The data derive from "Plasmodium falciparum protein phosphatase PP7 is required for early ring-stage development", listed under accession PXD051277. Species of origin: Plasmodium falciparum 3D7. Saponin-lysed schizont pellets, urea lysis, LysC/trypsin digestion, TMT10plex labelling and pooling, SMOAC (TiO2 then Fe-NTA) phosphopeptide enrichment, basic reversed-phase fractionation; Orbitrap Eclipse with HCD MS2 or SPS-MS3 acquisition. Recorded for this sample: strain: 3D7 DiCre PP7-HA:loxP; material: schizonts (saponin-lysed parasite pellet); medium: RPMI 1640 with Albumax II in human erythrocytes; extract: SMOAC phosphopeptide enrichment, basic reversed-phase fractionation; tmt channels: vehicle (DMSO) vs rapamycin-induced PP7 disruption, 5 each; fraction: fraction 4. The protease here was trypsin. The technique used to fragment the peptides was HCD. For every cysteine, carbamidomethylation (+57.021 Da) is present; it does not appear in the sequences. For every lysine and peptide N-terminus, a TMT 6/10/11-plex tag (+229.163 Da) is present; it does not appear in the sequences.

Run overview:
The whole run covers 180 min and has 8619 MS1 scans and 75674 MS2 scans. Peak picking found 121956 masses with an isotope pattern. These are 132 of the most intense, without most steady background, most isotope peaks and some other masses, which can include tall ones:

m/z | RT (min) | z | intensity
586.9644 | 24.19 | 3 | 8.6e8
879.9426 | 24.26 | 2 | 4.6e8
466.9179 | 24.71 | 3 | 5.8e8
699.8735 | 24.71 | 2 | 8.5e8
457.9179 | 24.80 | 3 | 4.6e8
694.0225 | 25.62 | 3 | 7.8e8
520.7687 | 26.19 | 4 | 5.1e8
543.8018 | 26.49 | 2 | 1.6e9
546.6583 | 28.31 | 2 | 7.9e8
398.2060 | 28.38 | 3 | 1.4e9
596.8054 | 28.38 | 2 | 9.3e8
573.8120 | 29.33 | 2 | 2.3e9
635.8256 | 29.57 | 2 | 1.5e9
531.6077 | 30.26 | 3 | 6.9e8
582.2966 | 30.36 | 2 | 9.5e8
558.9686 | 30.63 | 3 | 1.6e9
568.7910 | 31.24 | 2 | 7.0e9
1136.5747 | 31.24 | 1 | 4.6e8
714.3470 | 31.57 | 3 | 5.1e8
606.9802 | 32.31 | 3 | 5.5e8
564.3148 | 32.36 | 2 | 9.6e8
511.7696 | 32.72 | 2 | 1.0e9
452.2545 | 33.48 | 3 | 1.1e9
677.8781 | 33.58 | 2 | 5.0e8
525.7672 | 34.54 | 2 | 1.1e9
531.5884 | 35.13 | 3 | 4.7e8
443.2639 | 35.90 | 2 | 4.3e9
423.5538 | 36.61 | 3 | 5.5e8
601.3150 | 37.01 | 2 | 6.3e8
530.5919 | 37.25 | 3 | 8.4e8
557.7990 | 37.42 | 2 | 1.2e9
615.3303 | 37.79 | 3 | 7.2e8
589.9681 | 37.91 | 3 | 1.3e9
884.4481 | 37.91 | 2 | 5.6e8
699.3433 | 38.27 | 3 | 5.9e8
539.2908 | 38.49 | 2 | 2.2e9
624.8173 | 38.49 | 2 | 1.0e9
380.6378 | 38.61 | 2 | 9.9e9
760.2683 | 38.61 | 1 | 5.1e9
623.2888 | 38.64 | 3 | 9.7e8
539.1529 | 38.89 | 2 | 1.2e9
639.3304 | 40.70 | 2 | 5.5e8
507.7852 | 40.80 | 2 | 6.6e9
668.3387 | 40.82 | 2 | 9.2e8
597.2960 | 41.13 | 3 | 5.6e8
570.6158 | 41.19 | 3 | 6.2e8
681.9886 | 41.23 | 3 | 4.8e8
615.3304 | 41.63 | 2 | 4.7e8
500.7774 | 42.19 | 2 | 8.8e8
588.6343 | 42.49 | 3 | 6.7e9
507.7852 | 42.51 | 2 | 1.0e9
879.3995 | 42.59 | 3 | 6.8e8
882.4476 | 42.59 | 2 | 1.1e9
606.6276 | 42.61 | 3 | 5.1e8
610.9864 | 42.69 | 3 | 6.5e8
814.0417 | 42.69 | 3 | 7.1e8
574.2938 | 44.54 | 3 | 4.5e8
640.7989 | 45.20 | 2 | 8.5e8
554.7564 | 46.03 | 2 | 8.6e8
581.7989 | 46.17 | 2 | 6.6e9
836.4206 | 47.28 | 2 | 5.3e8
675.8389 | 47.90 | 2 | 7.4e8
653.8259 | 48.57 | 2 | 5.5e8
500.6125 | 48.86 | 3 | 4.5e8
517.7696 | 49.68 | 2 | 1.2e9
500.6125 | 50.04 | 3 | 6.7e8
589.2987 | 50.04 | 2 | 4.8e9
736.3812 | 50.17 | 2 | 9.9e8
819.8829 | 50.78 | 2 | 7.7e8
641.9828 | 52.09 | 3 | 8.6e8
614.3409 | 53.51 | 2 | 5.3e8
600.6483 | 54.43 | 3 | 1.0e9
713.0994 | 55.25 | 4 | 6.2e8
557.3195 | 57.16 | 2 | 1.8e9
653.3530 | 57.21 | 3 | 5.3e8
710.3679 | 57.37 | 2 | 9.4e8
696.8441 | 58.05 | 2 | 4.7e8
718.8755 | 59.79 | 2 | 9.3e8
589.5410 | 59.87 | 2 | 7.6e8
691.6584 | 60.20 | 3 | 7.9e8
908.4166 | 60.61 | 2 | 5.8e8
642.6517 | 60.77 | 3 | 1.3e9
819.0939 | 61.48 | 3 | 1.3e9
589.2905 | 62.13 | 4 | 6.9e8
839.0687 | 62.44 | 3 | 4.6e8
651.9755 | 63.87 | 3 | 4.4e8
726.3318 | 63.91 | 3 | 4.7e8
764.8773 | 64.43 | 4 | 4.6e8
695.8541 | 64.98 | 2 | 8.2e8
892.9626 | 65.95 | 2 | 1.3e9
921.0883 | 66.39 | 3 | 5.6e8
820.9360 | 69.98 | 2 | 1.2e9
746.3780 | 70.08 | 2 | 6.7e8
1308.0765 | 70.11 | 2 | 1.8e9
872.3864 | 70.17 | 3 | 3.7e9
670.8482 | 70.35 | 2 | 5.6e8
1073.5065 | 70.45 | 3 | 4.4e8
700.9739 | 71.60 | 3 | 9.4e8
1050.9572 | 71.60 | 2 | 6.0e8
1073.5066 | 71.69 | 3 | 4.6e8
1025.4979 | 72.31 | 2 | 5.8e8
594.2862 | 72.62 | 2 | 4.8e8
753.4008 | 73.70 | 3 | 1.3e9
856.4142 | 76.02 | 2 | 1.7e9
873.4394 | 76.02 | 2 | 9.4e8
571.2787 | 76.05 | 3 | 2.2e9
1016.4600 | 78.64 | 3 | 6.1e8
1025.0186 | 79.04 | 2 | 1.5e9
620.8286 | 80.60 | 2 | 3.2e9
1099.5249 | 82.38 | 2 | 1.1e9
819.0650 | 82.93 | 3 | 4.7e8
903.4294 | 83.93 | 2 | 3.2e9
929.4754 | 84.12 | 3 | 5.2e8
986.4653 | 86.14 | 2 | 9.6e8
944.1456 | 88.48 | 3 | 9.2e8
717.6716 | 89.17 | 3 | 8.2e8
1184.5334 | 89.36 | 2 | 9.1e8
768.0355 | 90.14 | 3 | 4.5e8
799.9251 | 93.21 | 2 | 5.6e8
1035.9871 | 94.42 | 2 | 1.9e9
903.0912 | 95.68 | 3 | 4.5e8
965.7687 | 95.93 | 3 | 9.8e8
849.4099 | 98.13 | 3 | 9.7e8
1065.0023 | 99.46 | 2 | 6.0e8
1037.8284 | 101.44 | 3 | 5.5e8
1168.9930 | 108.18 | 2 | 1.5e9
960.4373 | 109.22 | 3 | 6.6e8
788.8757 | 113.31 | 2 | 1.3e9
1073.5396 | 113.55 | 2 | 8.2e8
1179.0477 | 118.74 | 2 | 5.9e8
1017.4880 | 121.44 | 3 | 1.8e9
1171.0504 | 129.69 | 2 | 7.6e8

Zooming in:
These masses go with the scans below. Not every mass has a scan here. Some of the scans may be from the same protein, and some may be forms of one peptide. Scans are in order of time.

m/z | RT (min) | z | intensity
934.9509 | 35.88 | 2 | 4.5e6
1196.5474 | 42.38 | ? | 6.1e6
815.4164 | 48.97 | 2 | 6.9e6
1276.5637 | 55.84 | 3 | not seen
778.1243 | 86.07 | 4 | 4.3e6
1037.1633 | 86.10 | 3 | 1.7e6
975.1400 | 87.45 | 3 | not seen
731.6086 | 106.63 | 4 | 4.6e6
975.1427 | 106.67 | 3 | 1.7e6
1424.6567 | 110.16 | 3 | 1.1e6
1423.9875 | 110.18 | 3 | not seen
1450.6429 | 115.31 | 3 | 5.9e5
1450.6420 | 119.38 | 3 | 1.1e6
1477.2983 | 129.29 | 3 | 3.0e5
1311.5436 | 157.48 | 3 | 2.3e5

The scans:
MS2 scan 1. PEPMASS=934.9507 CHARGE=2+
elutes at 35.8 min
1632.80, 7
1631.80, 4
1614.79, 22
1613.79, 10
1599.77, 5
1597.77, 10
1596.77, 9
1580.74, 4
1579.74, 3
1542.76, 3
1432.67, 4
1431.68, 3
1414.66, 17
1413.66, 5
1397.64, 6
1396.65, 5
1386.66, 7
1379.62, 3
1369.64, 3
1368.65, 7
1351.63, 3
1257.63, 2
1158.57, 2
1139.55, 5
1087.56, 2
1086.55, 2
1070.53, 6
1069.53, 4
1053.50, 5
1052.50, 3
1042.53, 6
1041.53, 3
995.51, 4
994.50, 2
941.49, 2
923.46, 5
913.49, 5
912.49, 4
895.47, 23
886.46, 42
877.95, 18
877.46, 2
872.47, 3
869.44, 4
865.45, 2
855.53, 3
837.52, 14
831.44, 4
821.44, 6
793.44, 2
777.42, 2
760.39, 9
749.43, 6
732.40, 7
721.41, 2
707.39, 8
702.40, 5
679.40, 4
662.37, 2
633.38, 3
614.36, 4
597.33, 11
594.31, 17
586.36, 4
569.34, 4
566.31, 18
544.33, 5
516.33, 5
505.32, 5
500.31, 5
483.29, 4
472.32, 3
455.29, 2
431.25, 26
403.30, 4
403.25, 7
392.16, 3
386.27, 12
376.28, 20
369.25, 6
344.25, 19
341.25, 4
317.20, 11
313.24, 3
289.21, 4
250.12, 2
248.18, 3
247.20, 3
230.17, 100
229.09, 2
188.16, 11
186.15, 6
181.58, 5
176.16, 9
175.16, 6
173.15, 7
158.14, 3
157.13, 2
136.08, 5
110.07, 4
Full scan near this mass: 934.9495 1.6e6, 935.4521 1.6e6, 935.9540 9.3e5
Candidates:
1) RNNYYES[Phospho]QEK, probable
Assigned peaks: {"whole tag": 230.17, "y1": 376.28, "b1": 386.27, "b3-17": 597.33, "b4-17": 760.39, "a4": 749.43, "b2": 500.31, "y4-98": 702.40, "y2": 505.32, "b5-17": 923.46, "immonium Y": 136.08, "b3": 614.36, "y5-98": 831.44, "b2-17": 483.29, "a3": 586.36, "b6": 1069.53, "a6": 1041.53, "a2": 472.32, "b6-17": 1052.50, "y3": 633.38, "y6-98": 994.50, "b4": 777.42}

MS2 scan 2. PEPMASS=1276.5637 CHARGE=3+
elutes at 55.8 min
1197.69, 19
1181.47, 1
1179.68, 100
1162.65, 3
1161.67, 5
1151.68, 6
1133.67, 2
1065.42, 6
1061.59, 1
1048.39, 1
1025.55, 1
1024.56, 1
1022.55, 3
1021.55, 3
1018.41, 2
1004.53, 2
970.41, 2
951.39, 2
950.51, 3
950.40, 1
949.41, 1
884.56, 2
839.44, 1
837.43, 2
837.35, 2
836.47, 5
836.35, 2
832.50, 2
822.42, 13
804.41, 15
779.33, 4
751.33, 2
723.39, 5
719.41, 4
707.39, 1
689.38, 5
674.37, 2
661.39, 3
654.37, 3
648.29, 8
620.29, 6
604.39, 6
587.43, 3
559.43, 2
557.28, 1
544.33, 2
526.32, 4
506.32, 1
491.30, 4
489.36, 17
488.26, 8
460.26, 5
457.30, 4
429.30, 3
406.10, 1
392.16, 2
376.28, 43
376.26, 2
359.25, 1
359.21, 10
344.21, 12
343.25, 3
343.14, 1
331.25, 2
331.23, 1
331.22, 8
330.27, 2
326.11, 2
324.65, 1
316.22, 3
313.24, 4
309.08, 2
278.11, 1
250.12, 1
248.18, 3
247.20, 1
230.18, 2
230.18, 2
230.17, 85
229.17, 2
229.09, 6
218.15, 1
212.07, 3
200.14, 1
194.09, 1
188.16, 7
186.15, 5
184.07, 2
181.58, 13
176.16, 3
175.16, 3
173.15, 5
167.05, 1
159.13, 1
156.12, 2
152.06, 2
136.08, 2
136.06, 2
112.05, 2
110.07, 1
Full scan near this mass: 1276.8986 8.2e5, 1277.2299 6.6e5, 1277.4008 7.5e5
Candidates:
1) EECMGNDQNRNNNNDNNNNNYNNIDDIK, probable
Assigned peaks: {"whole tag": 230.17, "y1": 376.28, "y2": 489.36, "b1": 359.21, "b2": 488.26, "a1": 331.22, "b3": 648.29, "b7": 1065.42, "y3": 604.39, "a3": 620.29, "a2": 460.26, "y4": 719.41, "b4": 779.33, "immonium Y": 136.08, "b14-18^2+": 951.39, "a4": 751.33, "b12-18^2+": 837.35, "b5": 836.35, "int NNY": 392.16, "y5": 832.50, "b6": 950.40, "b7-17": 1048.39, "int NNN": 343.14, "y1-17": 359.25}

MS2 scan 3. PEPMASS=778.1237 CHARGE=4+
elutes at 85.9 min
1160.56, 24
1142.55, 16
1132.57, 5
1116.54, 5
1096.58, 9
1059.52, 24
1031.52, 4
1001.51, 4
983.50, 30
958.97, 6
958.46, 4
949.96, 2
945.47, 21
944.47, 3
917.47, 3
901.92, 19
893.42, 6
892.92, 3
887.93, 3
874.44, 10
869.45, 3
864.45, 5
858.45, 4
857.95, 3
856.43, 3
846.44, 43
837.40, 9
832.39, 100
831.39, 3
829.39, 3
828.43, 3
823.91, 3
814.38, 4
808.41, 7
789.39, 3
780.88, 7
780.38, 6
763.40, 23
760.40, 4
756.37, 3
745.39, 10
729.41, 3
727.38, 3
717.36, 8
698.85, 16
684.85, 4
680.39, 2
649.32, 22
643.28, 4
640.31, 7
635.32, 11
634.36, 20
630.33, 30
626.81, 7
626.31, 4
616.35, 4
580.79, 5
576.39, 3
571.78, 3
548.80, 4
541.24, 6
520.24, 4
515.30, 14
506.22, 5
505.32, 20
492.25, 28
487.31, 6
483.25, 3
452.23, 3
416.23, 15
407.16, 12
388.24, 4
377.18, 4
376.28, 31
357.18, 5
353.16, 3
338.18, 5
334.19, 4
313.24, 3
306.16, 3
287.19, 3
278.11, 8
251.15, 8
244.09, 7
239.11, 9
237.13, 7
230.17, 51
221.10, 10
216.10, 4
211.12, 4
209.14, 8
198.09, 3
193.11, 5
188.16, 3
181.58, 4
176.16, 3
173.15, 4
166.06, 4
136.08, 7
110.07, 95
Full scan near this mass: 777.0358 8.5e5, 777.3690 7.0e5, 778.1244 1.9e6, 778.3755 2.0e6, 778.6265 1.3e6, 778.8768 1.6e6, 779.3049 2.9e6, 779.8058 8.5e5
Candidates:
1) GEVDSDINTHVYNEIIHT[Phospho]EEEK, secure
Assigned peaks: {"b6": 832.39, "immonium H": 110.07, "whole tag": 230.17, "y5-98": 846.44, "y1": 376.28, "y6-98": 983.50, "b4": 630.33, "y6-98^2+": 492.25, "b9": 1160.56, "b8": 1059.52, "y4": 763.40, "b10^2+": 649.32, "b7": 945.47, "y3": 634.36, "y2": 505.32, "b14^2+": 901.92, "b9-18": 1142.55, "b11^2+": 698.85, "b2": 416.23, "b3": 515.30, "int YNE": 407.16, "y4-18": 745.39, "int TH-18": 221.10, "b13^2+": 837.40, "y7-98": 1096.58, "int TH": 239.11, "int IH": 251.15, "int YN": 278.11, "int HV-28": 209.14, "b5": 717.36, "b10-18^2+": 640.31, "int HV": 237.13, "b12^2+ isotope": 780.88, "y11-98^2+": 808.41, "int NE": 244.09, "immonium Y": 136.08, "y6^2+": 541.24, "b12^2+": 780.38, "a3": 487.31, "b14-17^2+": 893.42, "b15^2+ isotope": 958.97, "int VYNE": 506.22, "a9": 1132.57, "int NEI": 357.18, "int THV": 338.18, "b15^2+": 958.46, "int YNEI": 520.24, "y3-18": 616.35, "y12-98^2+ isotope": 858.45, "b6-18": 814.38, "int NT": 216.10, "a2": 388.24, "y7-98^2+": 548.80, "int TH-28": 211.12, "int VYN": 377.18, "a8": 1031.52, "y12-98^2+": 857.95, "int NTHV": 452.23, "int NT-18": 198.09, "int NTH": 353.16, "b1": 287.19, "a7": 917.47, "b14-18^2+": 892.92, "b15-17^2+": 949.96}

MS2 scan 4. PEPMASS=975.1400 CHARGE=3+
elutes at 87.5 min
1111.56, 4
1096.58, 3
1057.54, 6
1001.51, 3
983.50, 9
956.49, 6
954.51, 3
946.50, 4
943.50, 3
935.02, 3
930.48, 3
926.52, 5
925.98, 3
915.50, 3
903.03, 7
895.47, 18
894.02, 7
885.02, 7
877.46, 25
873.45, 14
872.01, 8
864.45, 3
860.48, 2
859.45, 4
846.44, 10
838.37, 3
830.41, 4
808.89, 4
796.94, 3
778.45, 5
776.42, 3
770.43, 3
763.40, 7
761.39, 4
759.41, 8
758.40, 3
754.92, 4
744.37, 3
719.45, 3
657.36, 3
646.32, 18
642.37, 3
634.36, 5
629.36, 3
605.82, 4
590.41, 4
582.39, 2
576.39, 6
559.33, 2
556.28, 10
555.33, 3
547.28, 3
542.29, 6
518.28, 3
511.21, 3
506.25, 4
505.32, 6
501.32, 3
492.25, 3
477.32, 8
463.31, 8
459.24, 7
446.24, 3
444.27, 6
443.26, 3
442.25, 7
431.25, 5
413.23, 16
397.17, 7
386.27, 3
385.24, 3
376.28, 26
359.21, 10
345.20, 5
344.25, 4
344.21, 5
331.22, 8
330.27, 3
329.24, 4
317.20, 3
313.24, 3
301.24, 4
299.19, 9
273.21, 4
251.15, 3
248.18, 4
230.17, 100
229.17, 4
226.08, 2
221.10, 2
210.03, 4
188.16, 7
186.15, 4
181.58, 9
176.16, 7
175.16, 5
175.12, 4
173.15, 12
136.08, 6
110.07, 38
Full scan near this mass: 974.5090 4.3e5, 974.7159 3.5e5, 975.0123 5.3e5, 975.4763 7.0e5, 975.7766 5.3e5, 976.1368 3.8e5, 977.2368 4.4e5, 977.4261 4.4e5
Relative to scan 3, the neutral mass is about 186.07 Da lighter. Shared peaks include scan 3's y1, y2, y3 and y4. Shifted by that mass: that scan's b3 to 329.24 (b1 here), b4 to 444.27 (b2 here), b6 to 646.32 (b4 here), b7 to 759.41 (b5 here), b8 to 873.45 (b6 here).
Candidates:
1) VDSDINTHVYNEIIHT[Phospho]EEEK, secure
Assigned peaks: {"whole tag": 230.17, "immonium H": 110.07, "y1": 376.28, "b4": 646.32, "b6": 873.45, "y5-98": 846.44, "b8^2+": 556.28, "y6-98": 983.50, "b5": 759.41, "y4": 763.40, "b7-18": 956.49, "b2": 444.27, "y2": 505.32, "immonium Y": 136.08, "y3": 634.36, "b9^2+": 605.82, "b8": 1111.56, "a1": 301.24, "b1": 329.24, "b12^2+": 808.89, "b11^2+": 744.37, "b8-18^2+": 547.28, "y6-98^2+": 492.25, "y7-98": 1096.58}

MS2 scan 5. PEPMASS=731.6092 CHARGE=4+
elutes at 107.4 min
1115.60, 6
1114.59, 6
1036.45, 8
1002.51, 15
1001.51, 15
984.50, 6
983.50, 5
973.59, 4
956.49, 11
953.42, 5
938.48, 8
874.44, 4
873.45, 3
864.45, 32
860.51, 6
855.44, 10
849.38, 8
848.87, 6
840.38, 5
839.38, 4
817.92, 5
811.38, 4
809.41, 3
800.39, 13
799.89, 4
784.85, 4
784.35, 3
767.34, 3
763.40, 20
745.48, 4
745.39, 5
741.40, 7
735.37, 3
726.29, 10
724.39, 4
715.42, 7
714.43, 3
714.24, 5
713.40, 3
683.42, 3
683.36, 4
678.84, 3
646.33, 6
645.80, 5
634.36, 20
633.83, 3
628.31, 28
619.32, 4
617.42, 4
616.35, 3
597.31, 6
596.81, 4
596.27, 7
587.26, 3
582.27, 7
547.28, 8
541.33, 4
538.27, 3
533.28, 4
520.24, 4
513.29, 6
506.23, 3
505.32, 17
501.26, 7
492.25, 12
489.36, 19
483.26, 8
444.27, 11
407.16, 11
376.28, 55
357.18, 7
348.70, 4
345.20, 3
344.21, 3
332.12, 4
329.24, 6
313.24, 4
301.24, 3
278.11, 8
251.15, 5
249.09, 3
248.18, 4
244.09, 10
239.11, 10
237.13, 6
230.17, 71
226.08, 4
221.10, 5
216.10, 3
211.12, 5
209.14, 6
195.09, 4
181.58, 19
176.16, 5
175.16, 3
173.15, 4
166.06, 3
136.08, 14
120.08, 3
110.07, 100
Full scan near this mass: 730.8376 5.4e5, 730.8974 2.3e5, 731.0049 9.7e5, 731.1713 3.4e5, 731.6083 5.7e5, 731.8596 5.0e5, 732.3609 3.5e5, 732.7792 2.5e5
Same neutral mass as scan 4, in a different charge state, but 20 min later. A modification may sit on another residue here, which would move the fragments between the two sites. Recurring here: scan 4's b1, b2, y1, y2, y3 and y4.
Candidates:
1) VDS[Phospho]DINTHVYNEIIHTEEEK, secure
Assigned peaks: {"immonium H": 110.07, "whole tag": 230.17, "y1": 376.28, "y5": 864.45, "b4-98": 628.31, "y3": 634.36, "y4": 763.40, "y2": 505.32, "y6 isotope": 1002.51, "y6": 1001.51, "immonium Y": 136.08, "y6-18^2+": 492.25, "int YNE": 407.16, "b7-98": 956.49, "b2": 444.27, "b4": 726.29, "int NE": 244.09, "int TH": 239.11, "b6-98": 855.44, "b7-18": 1036.45, "b12^2+ isotope": 849.38, "int YN": 278.11, "b8-98^2+": 547.28, "int NEI": 357.18, "b5-98": 741.40, "y6^2+": 501.26, "b8^2+": 596.27, "int HV": 237.13, "b9-98^2+ isotope": 597.31, "int HV-28": 209.14, "y7 isotope": 1115.60, "b1": 329.24, "y7": 1114.59, "b3-98": 513.29, "b12^2+": 848.87, "y6-18 isotope": 984.50, "y6-18": 983.50, "int TH-28": 211.12, "int IH": 251.15, "b6": 953.42, "b9^2+": 645.80, "int TH-18": 221.10, "y4-18": 745.39, "b9-98^2+": 596.81, "a5": 811.38, "int YNEI": 520.24, "int NE-18": 226.08, "b12-98^2+": 799.89, "b5": 839.38, "b11^2+ isotope": 784.85, "b8-18^2+": 587.26, "a1": 301.24, "b11^2+": 784.35, "y3-18": 616.35, "int NT": 216.10, "b11-98^2+": 735.37, "int VYNE": 506.23}

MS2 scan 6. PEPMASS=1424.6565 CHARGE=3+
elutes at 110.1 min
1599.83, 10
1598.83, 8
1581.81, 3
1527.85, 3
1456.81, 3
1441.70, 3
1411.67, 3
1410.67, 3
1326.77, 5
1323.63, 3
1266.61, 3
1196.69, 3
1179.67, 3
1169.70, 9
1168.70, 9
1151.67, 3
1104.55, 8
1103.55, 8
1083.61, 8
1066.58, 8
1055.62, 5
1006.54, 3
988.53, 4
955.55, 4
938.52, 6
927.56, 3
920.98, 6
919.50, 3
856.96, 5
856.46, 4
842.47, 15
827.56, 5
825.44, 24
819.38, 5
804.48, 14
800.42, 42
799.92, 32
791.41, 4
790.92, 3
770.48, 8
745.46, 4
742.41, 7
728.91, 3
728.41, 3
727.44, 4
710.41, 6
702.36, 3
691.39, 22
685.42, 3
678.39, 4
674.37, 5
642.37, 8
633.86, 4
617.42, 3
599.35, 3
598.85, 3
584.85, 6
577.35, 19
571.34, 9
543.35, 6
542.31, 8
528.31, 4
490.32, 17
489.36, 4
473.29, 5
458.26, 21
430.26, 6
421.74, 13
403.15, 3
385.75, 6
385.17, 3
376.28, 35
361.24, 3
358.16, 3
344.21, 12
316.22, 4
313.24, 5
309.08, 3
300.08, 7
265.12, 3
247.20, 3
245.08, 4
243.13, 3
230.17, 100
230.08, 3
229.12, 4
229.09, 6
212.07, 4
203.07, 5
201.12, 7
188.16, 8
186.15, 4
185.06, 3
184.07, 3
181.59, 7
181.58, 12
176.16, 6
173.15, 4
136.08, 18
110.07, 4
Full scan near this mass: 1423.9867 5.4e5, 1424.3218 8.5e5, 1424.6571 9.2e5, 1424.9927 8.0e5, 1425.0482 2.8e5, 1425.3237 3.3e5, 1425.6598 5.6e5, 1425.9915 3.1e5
Candidates:
1) NNIRDIQISAEDLEYSDNNNVDSGYDS[Phospho]DINSNK via the M+2 peak, uncertain
2) NNIRDIQISAEDLEYSDNNNVDS[Phospho]GYDSDINSNK via the M+2 peak, outside chance
Too few site-determining ions to place the modification firmly.
Assigned peaks (best match): {"whole tag": 230.17, "b12^2+ isotope": 800.42, "y1": 376.28, "b12^2+": 799.92, "b5-17": 825.44, "y4": 691.39, "b2": 458.26, "y3": 577.35, "immonium Y": 136.08, "y2": 490.32, "b5": 842.47, "y5": 804.48, "b5^2+": 421.74, "b1": 344.21, "b12 isotope": 1599.83, "a8 isotope": 1169.70, "b3": 571.34, "a8": 1168.70, "b7-17": 1066.58, "b7^2+": 542.31, "b9^2+": 642.37, "b12": 1598.83, "b17^2+": 1103.55, "b7": 1083.61, "int IS": 201.12, "b11^2+": 742.41, "b6-17": 938.52, "a2": 430.26, "a3": 543.35, "int NN": 229.09, "b4-17": 710.41, "b14^2+": 920.98, "a7": 1055.62, "b13^2+ isotope": 856.96, "y4-17": 674.37, "int SD": 203.07, "y2-17": 473.29, "a1": 316.22, "b12-17^2+": 791.41, "b4": 727.44, "y7-98": 988.53, "int ED": 245.08, "b6": 955.55, "b13^2+": 856.46, "int DI": 229.12, "b8^2+ isotope": 599.35, "int EDL": 358.16, "b8^2+": 598.85, "int SAED": 403.15, "y6": 919.50, "int DN": 230.08, "b8-17": 1179.67, "int LE": 243.13, "b12-18^2+": 790.92, "b12-17": 1581.81, "y9-98": 1266.61, "a6": 927.56, "y11-98 isotope": 1411.67, "int SD-18": 185.06, "b8": 1196.69, "y10-98": 1323.63, "y11-98": 1410.67}

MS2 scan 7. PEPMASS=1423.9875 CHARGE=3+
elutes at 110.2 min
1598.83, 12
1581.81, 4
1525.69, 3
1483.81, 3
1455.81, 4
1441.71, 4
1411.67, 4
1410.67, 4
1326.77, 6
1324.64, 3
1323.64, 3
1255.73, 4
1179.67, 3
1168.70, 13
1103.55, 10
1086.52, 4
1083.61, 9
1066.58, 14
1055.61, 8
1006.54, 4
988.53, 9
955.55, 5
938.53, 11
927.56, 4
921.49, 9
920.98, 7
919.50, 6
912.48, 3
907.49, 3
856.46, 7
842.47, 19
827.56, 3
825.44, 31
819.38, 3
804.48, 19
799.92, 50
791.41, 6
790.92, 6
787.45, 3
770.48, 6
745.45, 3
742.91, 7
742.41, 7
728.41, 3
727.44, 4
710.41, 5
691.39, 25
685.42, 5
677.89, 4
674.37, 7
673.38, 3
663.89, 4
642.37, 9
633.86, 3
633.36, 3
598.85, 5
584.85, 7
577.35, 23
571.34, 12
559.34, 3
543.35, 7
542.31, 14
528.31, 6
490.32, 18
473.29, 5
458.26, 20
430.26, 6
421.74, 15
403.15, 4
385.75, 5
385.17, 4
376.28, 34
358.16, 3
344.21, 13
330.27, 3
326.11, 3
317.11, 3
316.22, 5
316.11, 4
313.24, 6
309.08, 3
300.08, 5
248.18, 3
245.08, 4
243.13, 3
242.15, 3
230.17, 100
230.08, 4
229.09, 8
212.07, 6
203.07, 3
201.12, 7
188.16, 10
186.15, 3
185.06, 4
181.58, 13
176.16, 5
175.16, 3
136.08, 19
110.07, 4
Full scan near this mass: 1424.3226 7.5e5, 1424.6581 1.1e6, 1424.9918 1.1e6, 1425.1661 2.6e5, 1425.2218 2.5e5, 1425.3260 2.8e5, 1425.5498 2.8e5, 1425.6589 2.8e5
Candidates:
1) NNIRDIQISAEDLEYSDNNNVDSGYDS[Phospho]DINSNK, uncertain
2) NNIRDIQISAEDLEYSDNNNVDS[Phospho]GYDSDINSNK, uncertain
Too few site-determining ions to place the modification firmly.
Assigned peaks (best match): {"whole tag": 230.17, "b12^2+": 799.92, "y1": 376.28, "b5-17": 825.44, "y4": 691.39, "y3": 577.35, "b2": 458.26, "b5": 842.47, "y5": 804.48, "immonium Y": 136.08, "y2": 490.32, "b5^2+": 421.74, "b7^2+": 542.31, "b7-17": 1066.58, "b1": 344.21, "b3": 571.34, "b12": 1598.83, "b6-17": 938.53, "b17^2+": 1103.55, "b7": 1083.61, "b14^2+ isotope": 921.49, "b9^2+": 642.37, "y7-98": 988.53, "int NN": 229.09, "a7": 1055.61, "b11^2+ isotope": 742.91, "y4-17": 674.37, "b14^2+": 920.98, "b13^2+": 856.46, "b11^2+": 742.41, "int IS": 201.12, "a3": 543.35, "b12-17^2+": 791.41, "a2": 430.26, "b12-18^2+": 790.92, "y6": 919.50, "a1": 316.22, "b4-17": 710.41, "b6": 955.55, "b8^2+": 598.85, "y2-17": 473.29, "int DN": 230.08, "b10^2+": 677.89, "int AED": 316.11, "a6": 927.56, "b12-17": 1581.81, "b4": 727.44, "int SAED": 403.15, "a11": 1455.81, "int SD-18": 185.06, "y11-98 isotope": 1411.67, "y11-98": 1410.67, "int ED": 245.08, "int LE": 243.13, "y10-98 isotope": 1324.64, "y3-18": 559.34, "int EDL": 358.16, "b9-18^2+ isotope": 633.86, "int IQ": 242.15, "b14-17^2+": 912.48, "y5-17": 787.45, "b11": 1483.81, "y10-98": 1323.64, "int SDN": 317.11, "y12-98": 1525.69, "int SD": 203.07, "b8-17": 1179.67, "y4-18": 673.38, "b9-18^2+": 633.36}

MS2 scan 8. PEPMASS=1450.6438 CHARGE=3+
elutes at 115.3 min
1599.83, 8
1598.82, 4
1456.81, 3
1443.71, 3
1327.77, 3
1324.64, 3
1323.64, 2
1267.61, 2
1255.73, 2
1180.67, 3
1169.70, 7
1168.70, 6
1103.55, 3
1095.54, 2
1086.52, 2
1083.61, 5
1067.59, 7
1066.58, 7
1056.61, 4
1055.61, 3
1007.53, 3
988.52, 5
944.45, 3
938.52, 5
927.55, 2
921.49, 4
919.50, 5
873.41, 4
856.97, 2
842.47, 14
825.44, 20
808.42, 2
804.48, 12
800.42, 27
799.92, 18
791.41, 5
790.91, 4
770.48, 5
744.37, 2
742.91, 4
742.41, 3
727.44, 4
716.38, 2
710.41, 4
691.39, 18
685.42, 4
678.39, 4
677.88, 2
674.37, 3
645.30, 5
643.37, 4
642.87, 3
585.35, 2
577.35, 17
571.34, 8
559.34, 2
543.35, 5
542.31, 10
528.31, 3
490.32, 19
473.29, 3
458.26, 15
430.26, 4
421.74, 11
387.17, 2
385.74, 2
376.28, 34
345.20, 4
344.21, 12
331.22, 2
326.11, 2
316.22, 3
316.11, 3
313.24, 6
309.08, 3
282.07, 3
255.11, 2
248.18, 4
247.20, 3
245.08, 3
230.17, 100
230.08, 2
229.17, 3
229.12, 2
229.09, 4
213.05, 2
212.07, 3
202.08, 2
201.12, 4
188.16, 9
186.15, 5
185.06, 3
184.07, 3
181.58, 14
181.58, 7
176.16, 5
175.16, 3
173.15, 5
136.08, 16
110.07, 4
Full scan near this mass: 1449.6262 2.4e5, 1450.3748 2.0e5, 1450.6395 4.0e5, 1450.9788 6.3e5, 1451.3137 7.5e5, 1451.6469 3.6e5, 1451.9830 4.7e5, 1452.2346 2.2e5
Candidates:
1) NNIRDIQISAEDLEY[Phospho]SDNNNVDSGYDS[Phospho]DINSNK, outside chance
2) NNIRDIQISAEDLEYS[Phospho]DNNNVDSGYDS[Phospho]DINSNK, outside chance
3) NNIRDIQISAEDLEYSDNNNVDS[Phospho]GYDS[Phospho]DINSNK, outside chance
Too few site-determining ions to place the modification firmly.
Assigned peaks (best match): {"whole tag": 230.17, "y1": 376.28, "b12^2+ isotope": 800.42, "b5-17": 825.44, "y2": 490.32, "b12^2+": 799.92, "y4": 691.39, "y3": 577.35, "immonium Y": 136.08, "b2": 458.26, "b5": 842.47, "b1": 344.21, "y5": 804.48, "b5^2+": 421.74, "b7^2+": 542.31, "b3": 571.34, "b12 isotope": 1599.83, "b7-17 isotope": 1067.59, "b7-17": 1066.58, "b12-17^2+": 791.41, "b7": 1083.61, "b6-17": 938.52, "a3": 543.35, "y6": 919.50, "y7-98": 988.52, "a2": 430.26, "b12-18^2+": 790.91, "b4": 727.44, "b12": 1598.82, "int NN": 229.09, "int IS": 201.12, "b11^2+ isotope": 742.91, "b4-17": 710.41, "y2-17": 473.29, "a1": 316.22, "y4-17": 674.37, "y8-98": 1103.55, "y10-98 isotope": 1324.64, "int AED": 316.11, "a7": 1055.61, "b11^2+": 742.41, "int ED": 245.08, "int NS-18": 184.07, "y3-18": 559.34, "y10-98": 1323.64, "b10^2+": 677.88, "int NS": 202.08, "int DN": 230.08, "int DI": 229.12}

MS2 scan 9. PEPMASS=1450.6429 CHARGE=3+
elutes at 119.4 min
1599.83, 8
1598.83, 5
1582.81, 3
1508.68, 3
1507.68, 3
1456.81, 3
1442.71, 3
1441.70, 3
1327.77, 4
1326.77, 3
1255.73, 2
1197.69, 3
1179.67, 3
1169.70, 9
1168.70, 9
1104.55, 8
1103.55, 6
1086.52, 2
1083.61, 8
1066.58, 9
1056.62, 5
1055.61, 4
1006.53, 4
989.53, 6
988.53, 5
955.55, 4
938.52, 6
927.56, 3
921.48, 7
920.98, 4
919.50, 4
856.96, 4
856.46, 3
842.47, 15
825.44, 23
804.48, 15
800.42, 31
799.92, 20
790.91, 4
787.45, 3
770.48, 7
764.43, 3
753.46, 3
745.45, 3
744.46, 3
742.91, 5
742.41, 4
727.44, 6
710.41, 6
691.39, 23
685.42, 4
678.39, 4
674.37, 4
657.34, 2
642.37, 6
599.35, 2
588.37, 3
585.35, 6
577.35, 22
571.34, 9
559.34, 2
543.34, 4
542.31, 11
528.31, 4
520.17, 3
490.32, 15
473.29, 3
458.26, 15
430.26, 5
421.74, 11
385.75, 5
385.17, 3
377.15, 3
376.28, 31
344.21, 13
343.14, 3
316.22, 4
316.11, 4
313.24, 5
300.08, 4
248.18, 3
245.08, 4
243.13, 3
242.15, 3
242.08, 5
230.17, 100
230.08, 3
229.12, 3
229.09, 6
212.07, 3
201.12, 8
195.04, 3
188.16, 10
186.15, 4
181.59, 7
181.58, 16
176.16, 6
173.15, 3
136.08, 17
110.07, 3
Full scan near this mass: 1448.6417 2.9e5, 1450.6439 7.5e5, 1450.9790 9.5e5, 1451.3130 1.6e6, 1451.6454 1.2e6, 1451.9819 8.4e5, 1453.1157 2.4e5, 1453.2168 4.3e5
Candidates:
1) NNIRDIQISAEDLEYS[Phospho]DNNNVDSGYDS[Phospho]DINSNK, outside chance
2) NNIRDIQISAEDLEYSDNNNVDS[Phospho]GYDS[Phospho]DINSNK, outside chance
3) NNIRDIQISAEDLEYSDNNNVDS[Phospho]GY[Phospho]DSDINSNK, outside chance
4) NNIRDIQISAEDLEY[Phospho]SDNNNVDSGYDS[Phospho]DINSNK, outside chance
Too few site-determining ions to place the modification firmly.
Assigned peaks (best match): {"whole tag": 230.17, "b12^2+ isotope": 800.42, "y1": 376.28, "y4": 691.39, "b5-17": 825.44, "y3": 577.35, "b12^2+": 799.92, "immonium Y": 136.08, "b5": 842.47, "y5": 804.48, "y2": 490.32, "b2": 458.26, "b1": 344.21, "b7^2+": 542.31, "b5^2+": 421.74, "b7-17": 1066.58, "b3": 571.34, "int IS": 201.12, "b12 isotope": 1599.83, "y8-98 isotope": 1104.55, "b7": 1083.61, "b14^2+ isotope": 921.48, "y8-98": 1103.55, "b6-17": 938.52, "int NN": 229.09, "b9^2+": 642.37, "b4": 727.44, "b4-17": 710.41, "b12": 1598.83, "a7 isotope": 1056.62, "y7-98": 988.53, "a2": 430.26, "b11^2+ isotope": 742.91, "b11^2+": 742.41, "a3": 543.34, "b14^2+": 920.98, "b12-18^2+": 790.91, "y4-17": 674.37, "b13^2+ isotope": 856.96, "int AED": 316.11, "a7": 1055.61, "a1": 316.22, "y6": 919.50, "b6": 955.55, "int ED": 245.08, "int IQ": 242.15, "int DI": 229.12, "a6": 927.56, "int LE": 243.13, "y2-17": 473.29, "b13^2+": 856.46, "b8-17": 1179.67, "y5-17": 787.45, "int DN": 230.08, "int NNN": 343.14, "y3-18": 559.34}

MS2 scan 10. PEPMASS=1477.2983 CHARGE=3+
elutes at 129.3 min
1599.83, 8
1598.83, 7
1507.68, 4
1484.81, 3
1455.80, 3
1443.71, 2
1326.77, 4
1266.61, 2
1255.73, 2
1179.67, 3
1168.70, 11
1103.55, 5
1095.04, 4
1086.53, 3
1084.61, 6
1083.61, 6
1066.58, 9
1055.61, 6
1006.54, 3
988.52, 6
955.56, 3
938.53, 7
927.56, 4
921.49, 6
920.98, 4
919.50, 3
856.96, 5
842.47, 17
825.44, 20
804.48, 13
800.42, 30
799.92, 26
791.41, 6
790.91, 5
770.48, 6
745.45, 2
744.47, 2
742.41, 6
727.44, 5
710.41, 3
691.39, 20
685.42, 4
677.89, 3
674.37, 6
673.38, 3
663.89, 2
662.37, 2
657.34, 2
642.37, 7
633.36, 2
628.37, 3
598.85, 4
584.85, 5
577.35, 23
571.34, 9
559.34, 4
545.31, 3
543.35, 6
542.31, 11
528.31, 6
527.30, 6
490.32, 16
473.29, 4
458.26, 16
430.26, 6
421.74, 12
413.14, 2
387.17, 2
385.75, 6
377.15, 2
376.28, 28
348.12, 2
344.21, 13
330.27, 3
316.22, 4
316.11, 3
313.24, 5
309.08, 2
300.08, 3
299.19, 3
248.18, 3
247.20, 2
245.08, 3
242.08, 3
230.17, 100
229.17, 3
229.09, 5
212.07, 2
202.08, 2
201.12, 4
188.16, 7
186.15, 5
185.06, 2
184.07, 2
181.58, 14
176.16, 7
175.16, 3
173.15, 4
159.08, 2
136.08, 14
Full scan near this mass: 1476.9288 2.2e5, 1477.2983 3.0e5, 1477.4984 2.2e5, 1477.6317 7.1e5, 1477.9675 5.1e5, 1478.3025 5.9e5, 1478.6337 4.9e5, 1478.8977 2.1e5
Candidates:
1) NNIRDIQISAEDLEYS[Phospho]DNNNVDS[Phospho]GYDS[Phospho]DINSNK, uncertain
2) NNIRDIQISAEDLEY[Phospho]SDNNNVDS[Phospho]GYDS[Phospho]DINSNK, outside chance
3) NNIRDIQISAEDLEY[Phospho]S[Phospho]DNNNVDSGYDS[Phospho]DINSNK, outside chance
4) NNIRDIQISAEDLEYSDNNNVDS[Phospho]GY[Phospho]DS[Phospho]DINSNK, outside chance
Too few site-determining ions to place the modification firmly.
Assigned peaks (best match): {"whole tag": 230.17, "b12^2+ isotope": 800.42, "y1": 376.28, "b12^2+": 799.92, "y3": 577.35, "y4": 691.39, "b5-17": 825.44, "b5": 842.47, "y2": 490.32, "b2": 458.26, "immonium Y": 136.08, "y5": 804.48, "b1": 344.21, "b5^2+": 421.74, "b7^2+": 542.31, "b3": 571.34, "b7-17": 1066.58, "b12 isotope": 1599.83, "b6-17": 938.53, "b12": 1598.83, "b9^2+": 642.37, "b12-17^2+": 791.41, "y4-17": 674.37, "b7 isotope": 1084.61, "a3": 543.35, "a7": 1055.61, "b11^2+": 742.41, "b7": 1083.61, "y7-98": 988.52, "a2": 430.26, "b14^2+ isotope": 921.49, "y8-98": 1103.55, "b12-18^2+": 790.91, "int NN": 229.09, "b4": 727.44, "int IS": 201.12, "b14^2+": 920.98, "a1": 316.22, "b8^2+": 598.85, "y3-18": 559.34, "a6": 927.56, "y2-17": 473.29, "b4-17": 710.41, "y6": 919.50, "b10^2+": 677.89, "b6": 955.56, "y4-18": 673.38, "int ED": 245.08, "int AED": 316.11, "b8-17": 1179.67, "b9-18^2+": 633.36, "y9-98": 1266.61, "int NS": 202.08, "int NS-18": 184.07, "int SA": 159.08}

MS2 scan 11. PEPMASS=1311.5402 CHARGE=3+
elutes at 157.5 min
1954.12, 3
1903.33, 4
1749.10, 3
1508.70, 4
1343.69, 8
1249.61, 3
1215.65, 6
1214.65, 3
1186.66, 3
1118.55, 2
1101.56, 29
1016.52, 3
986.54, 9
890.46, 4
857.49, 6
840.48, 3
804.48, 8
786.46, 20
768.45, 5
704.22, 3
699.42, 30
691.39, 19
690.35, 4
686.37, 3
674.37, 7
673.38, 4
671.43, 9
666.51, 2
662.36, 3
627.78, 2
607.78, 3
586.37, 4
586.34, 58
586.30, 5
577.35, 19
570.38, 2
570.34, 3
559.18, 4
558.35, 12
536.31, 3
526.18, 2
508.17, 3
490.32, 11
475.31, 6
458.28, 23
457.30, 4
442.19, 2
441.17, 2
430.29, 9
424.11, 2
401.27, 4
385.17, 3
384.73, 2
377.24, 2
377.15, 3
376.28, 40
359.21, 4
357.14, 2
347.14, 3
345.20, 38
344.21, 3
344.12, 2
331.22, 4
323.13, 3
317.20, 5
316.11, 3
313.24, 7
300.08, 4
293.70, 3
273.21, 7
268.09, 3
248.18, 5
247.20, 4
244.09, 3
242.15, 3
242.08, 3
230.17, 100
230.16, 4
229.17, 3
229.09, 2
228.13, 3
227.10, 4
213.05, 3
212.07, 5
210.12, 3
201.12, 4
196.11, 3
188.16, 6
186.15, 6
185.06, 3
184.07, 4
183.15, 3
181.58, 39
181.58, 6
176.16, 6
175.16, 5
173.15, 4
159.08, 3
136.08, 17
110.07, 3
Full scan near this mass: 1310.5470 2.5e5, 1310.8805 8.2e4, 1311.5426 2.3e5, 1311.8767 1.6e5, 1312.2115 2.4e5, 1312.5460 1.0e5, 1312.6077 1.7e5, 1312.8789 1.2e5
Candidates:
1) DIQISAEDLEYSDNNNVDS[Phospho]GY[Phospho]DS[Phospho]DINSNK, outside chance
2) DIQISAEDLEYS[Phospho]DNNNVDSGY[Phospho]DS[Phospho]DINSNK, outside chance
3) DIQISAEDLEY[Phospho]SDNNNVDSGY[Phospho]DS[Phospho]DINSNK, outside chance
4) DIQISAEDLEYS[Phospho]DNNNVDS[Phospho]GYDS[Phospho]DINSNK, outside chance
Too few site-determining ions to place the modification firmly.
Assigned peaks (best match): {"whole tag": 230.17, "b3": 586.34, "y1": 376.28, "b1": 345.20, "b4": 699.42, "b8": 1101.56, "b2": 458.28, "b5": 786.46, "y3": 577.35, "y4": 691.39, "immonium Y": 136.08, "a3": 558.35, "y2": 490.32, "b7": 986.54, "a4": 671.43, "a2": 430.29, "y5": 804.48, "b10": 1343.69, "y4-17": 674.37, "b6": 857.49, "b5-18": 768.45, "a1": 317.20, "y4-18": 673.38, "int IS": 201.12, "int IQ": 242.15, "int IN": 228.13, "int AED": 316.11, "a9": 1186.66, "b9": 1214.65, "int SA": 159.08, "int DNN": 344.12, "int NN": 229.09}

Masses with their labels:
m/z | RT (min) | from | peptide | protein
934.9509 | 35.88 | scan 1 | RNNYYES[Phospho]QEK | Uncharacterized protein (Q8IKX1)
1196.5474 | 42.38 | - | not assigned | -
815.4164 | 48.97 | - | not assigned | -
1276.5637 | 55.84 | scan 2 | EECMGNDQNRNNNNDNNNNNYNNIDDIK | Uncharacterized protein (Q8IKX1)
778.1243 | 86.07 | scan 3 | GEVDSDINTHVYNEIIHT[Phospho]EEEK | Uncharacterized protein (Q8IKX1)
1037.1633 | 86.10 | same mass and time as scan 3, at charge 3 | GEVDSDINTHVYNEIIHT[Phospho]EEEK | Uncharacterized protein (Q8IKX1)
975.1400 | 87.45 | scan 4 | VDSDINTHVYNEIIHT[Phospho]EEEK | Uncharacterized protein (Q8IKX1)
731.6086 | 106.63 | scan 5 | VDS[Phospho]DINTHVYNEIIHTEEEK | Uncharacterized protein (Q8IKX1)
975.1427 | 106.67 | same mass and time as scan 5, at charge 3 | VDS[Phospho]DINTHVYNEIIHTEEEK | Uncharacterized protein (Q8IKX1)
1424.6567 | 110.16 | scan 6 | NNIRDIQISAEDLEYSDNNNVDSGYDS[Phospho]DINSNK via the M+2 peak (site uncertain) | Uncharacterized protein (Q8IKX1)
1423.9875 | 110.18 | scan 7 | NNIRDIQISAEDLEYSDNNNVDSGYDS[Phospho]DINSNK (site uncertain) | Uncharacterized protein (Q8IKX1)
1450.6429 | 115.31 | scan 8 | NNIRDIQISAEDLEY[Phospho]SDNNNVDSGYDS[Phospho]DINSNK (site uncertain) | Uncharacterized protein (Q8IKX1)
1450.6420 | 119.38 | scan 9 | NNIRDIQISAEDLEYS[Phospho]DNNNVDSGYDS[Phospho]DINSNK (only a guess) | Uncharacterized protein (Q8IKX1), if the peptide is right
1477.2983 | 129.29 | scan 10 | NNIRDIQISAEDLEYS[Phospho]DNNNVDS[Phospho]GYDS[Phospho]DINSNK (only a guess) | Uncharacterized protein (Q8IKX1), if the peptide is right
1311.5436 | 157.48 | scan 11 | DIQISAEDLEYSDNNNVDS[Phospho]GY[Phospho]DS[Phospho]DINSNK (only a guess) | Uncharacterized protein (Q8IKX1), if the peptide is right

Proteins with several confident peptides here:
- Scans 1, 2, 3, 4, 5, 6, 7 and 8: 5 peptides of Uncharacterized protein (PF3D7_1450500, Q8IKX1). These scans cover residues 722-743, 978-987, 1083-1110 and 1250-1282 of its 1653 residues. Scans 9, 10 and 11 may belong here too.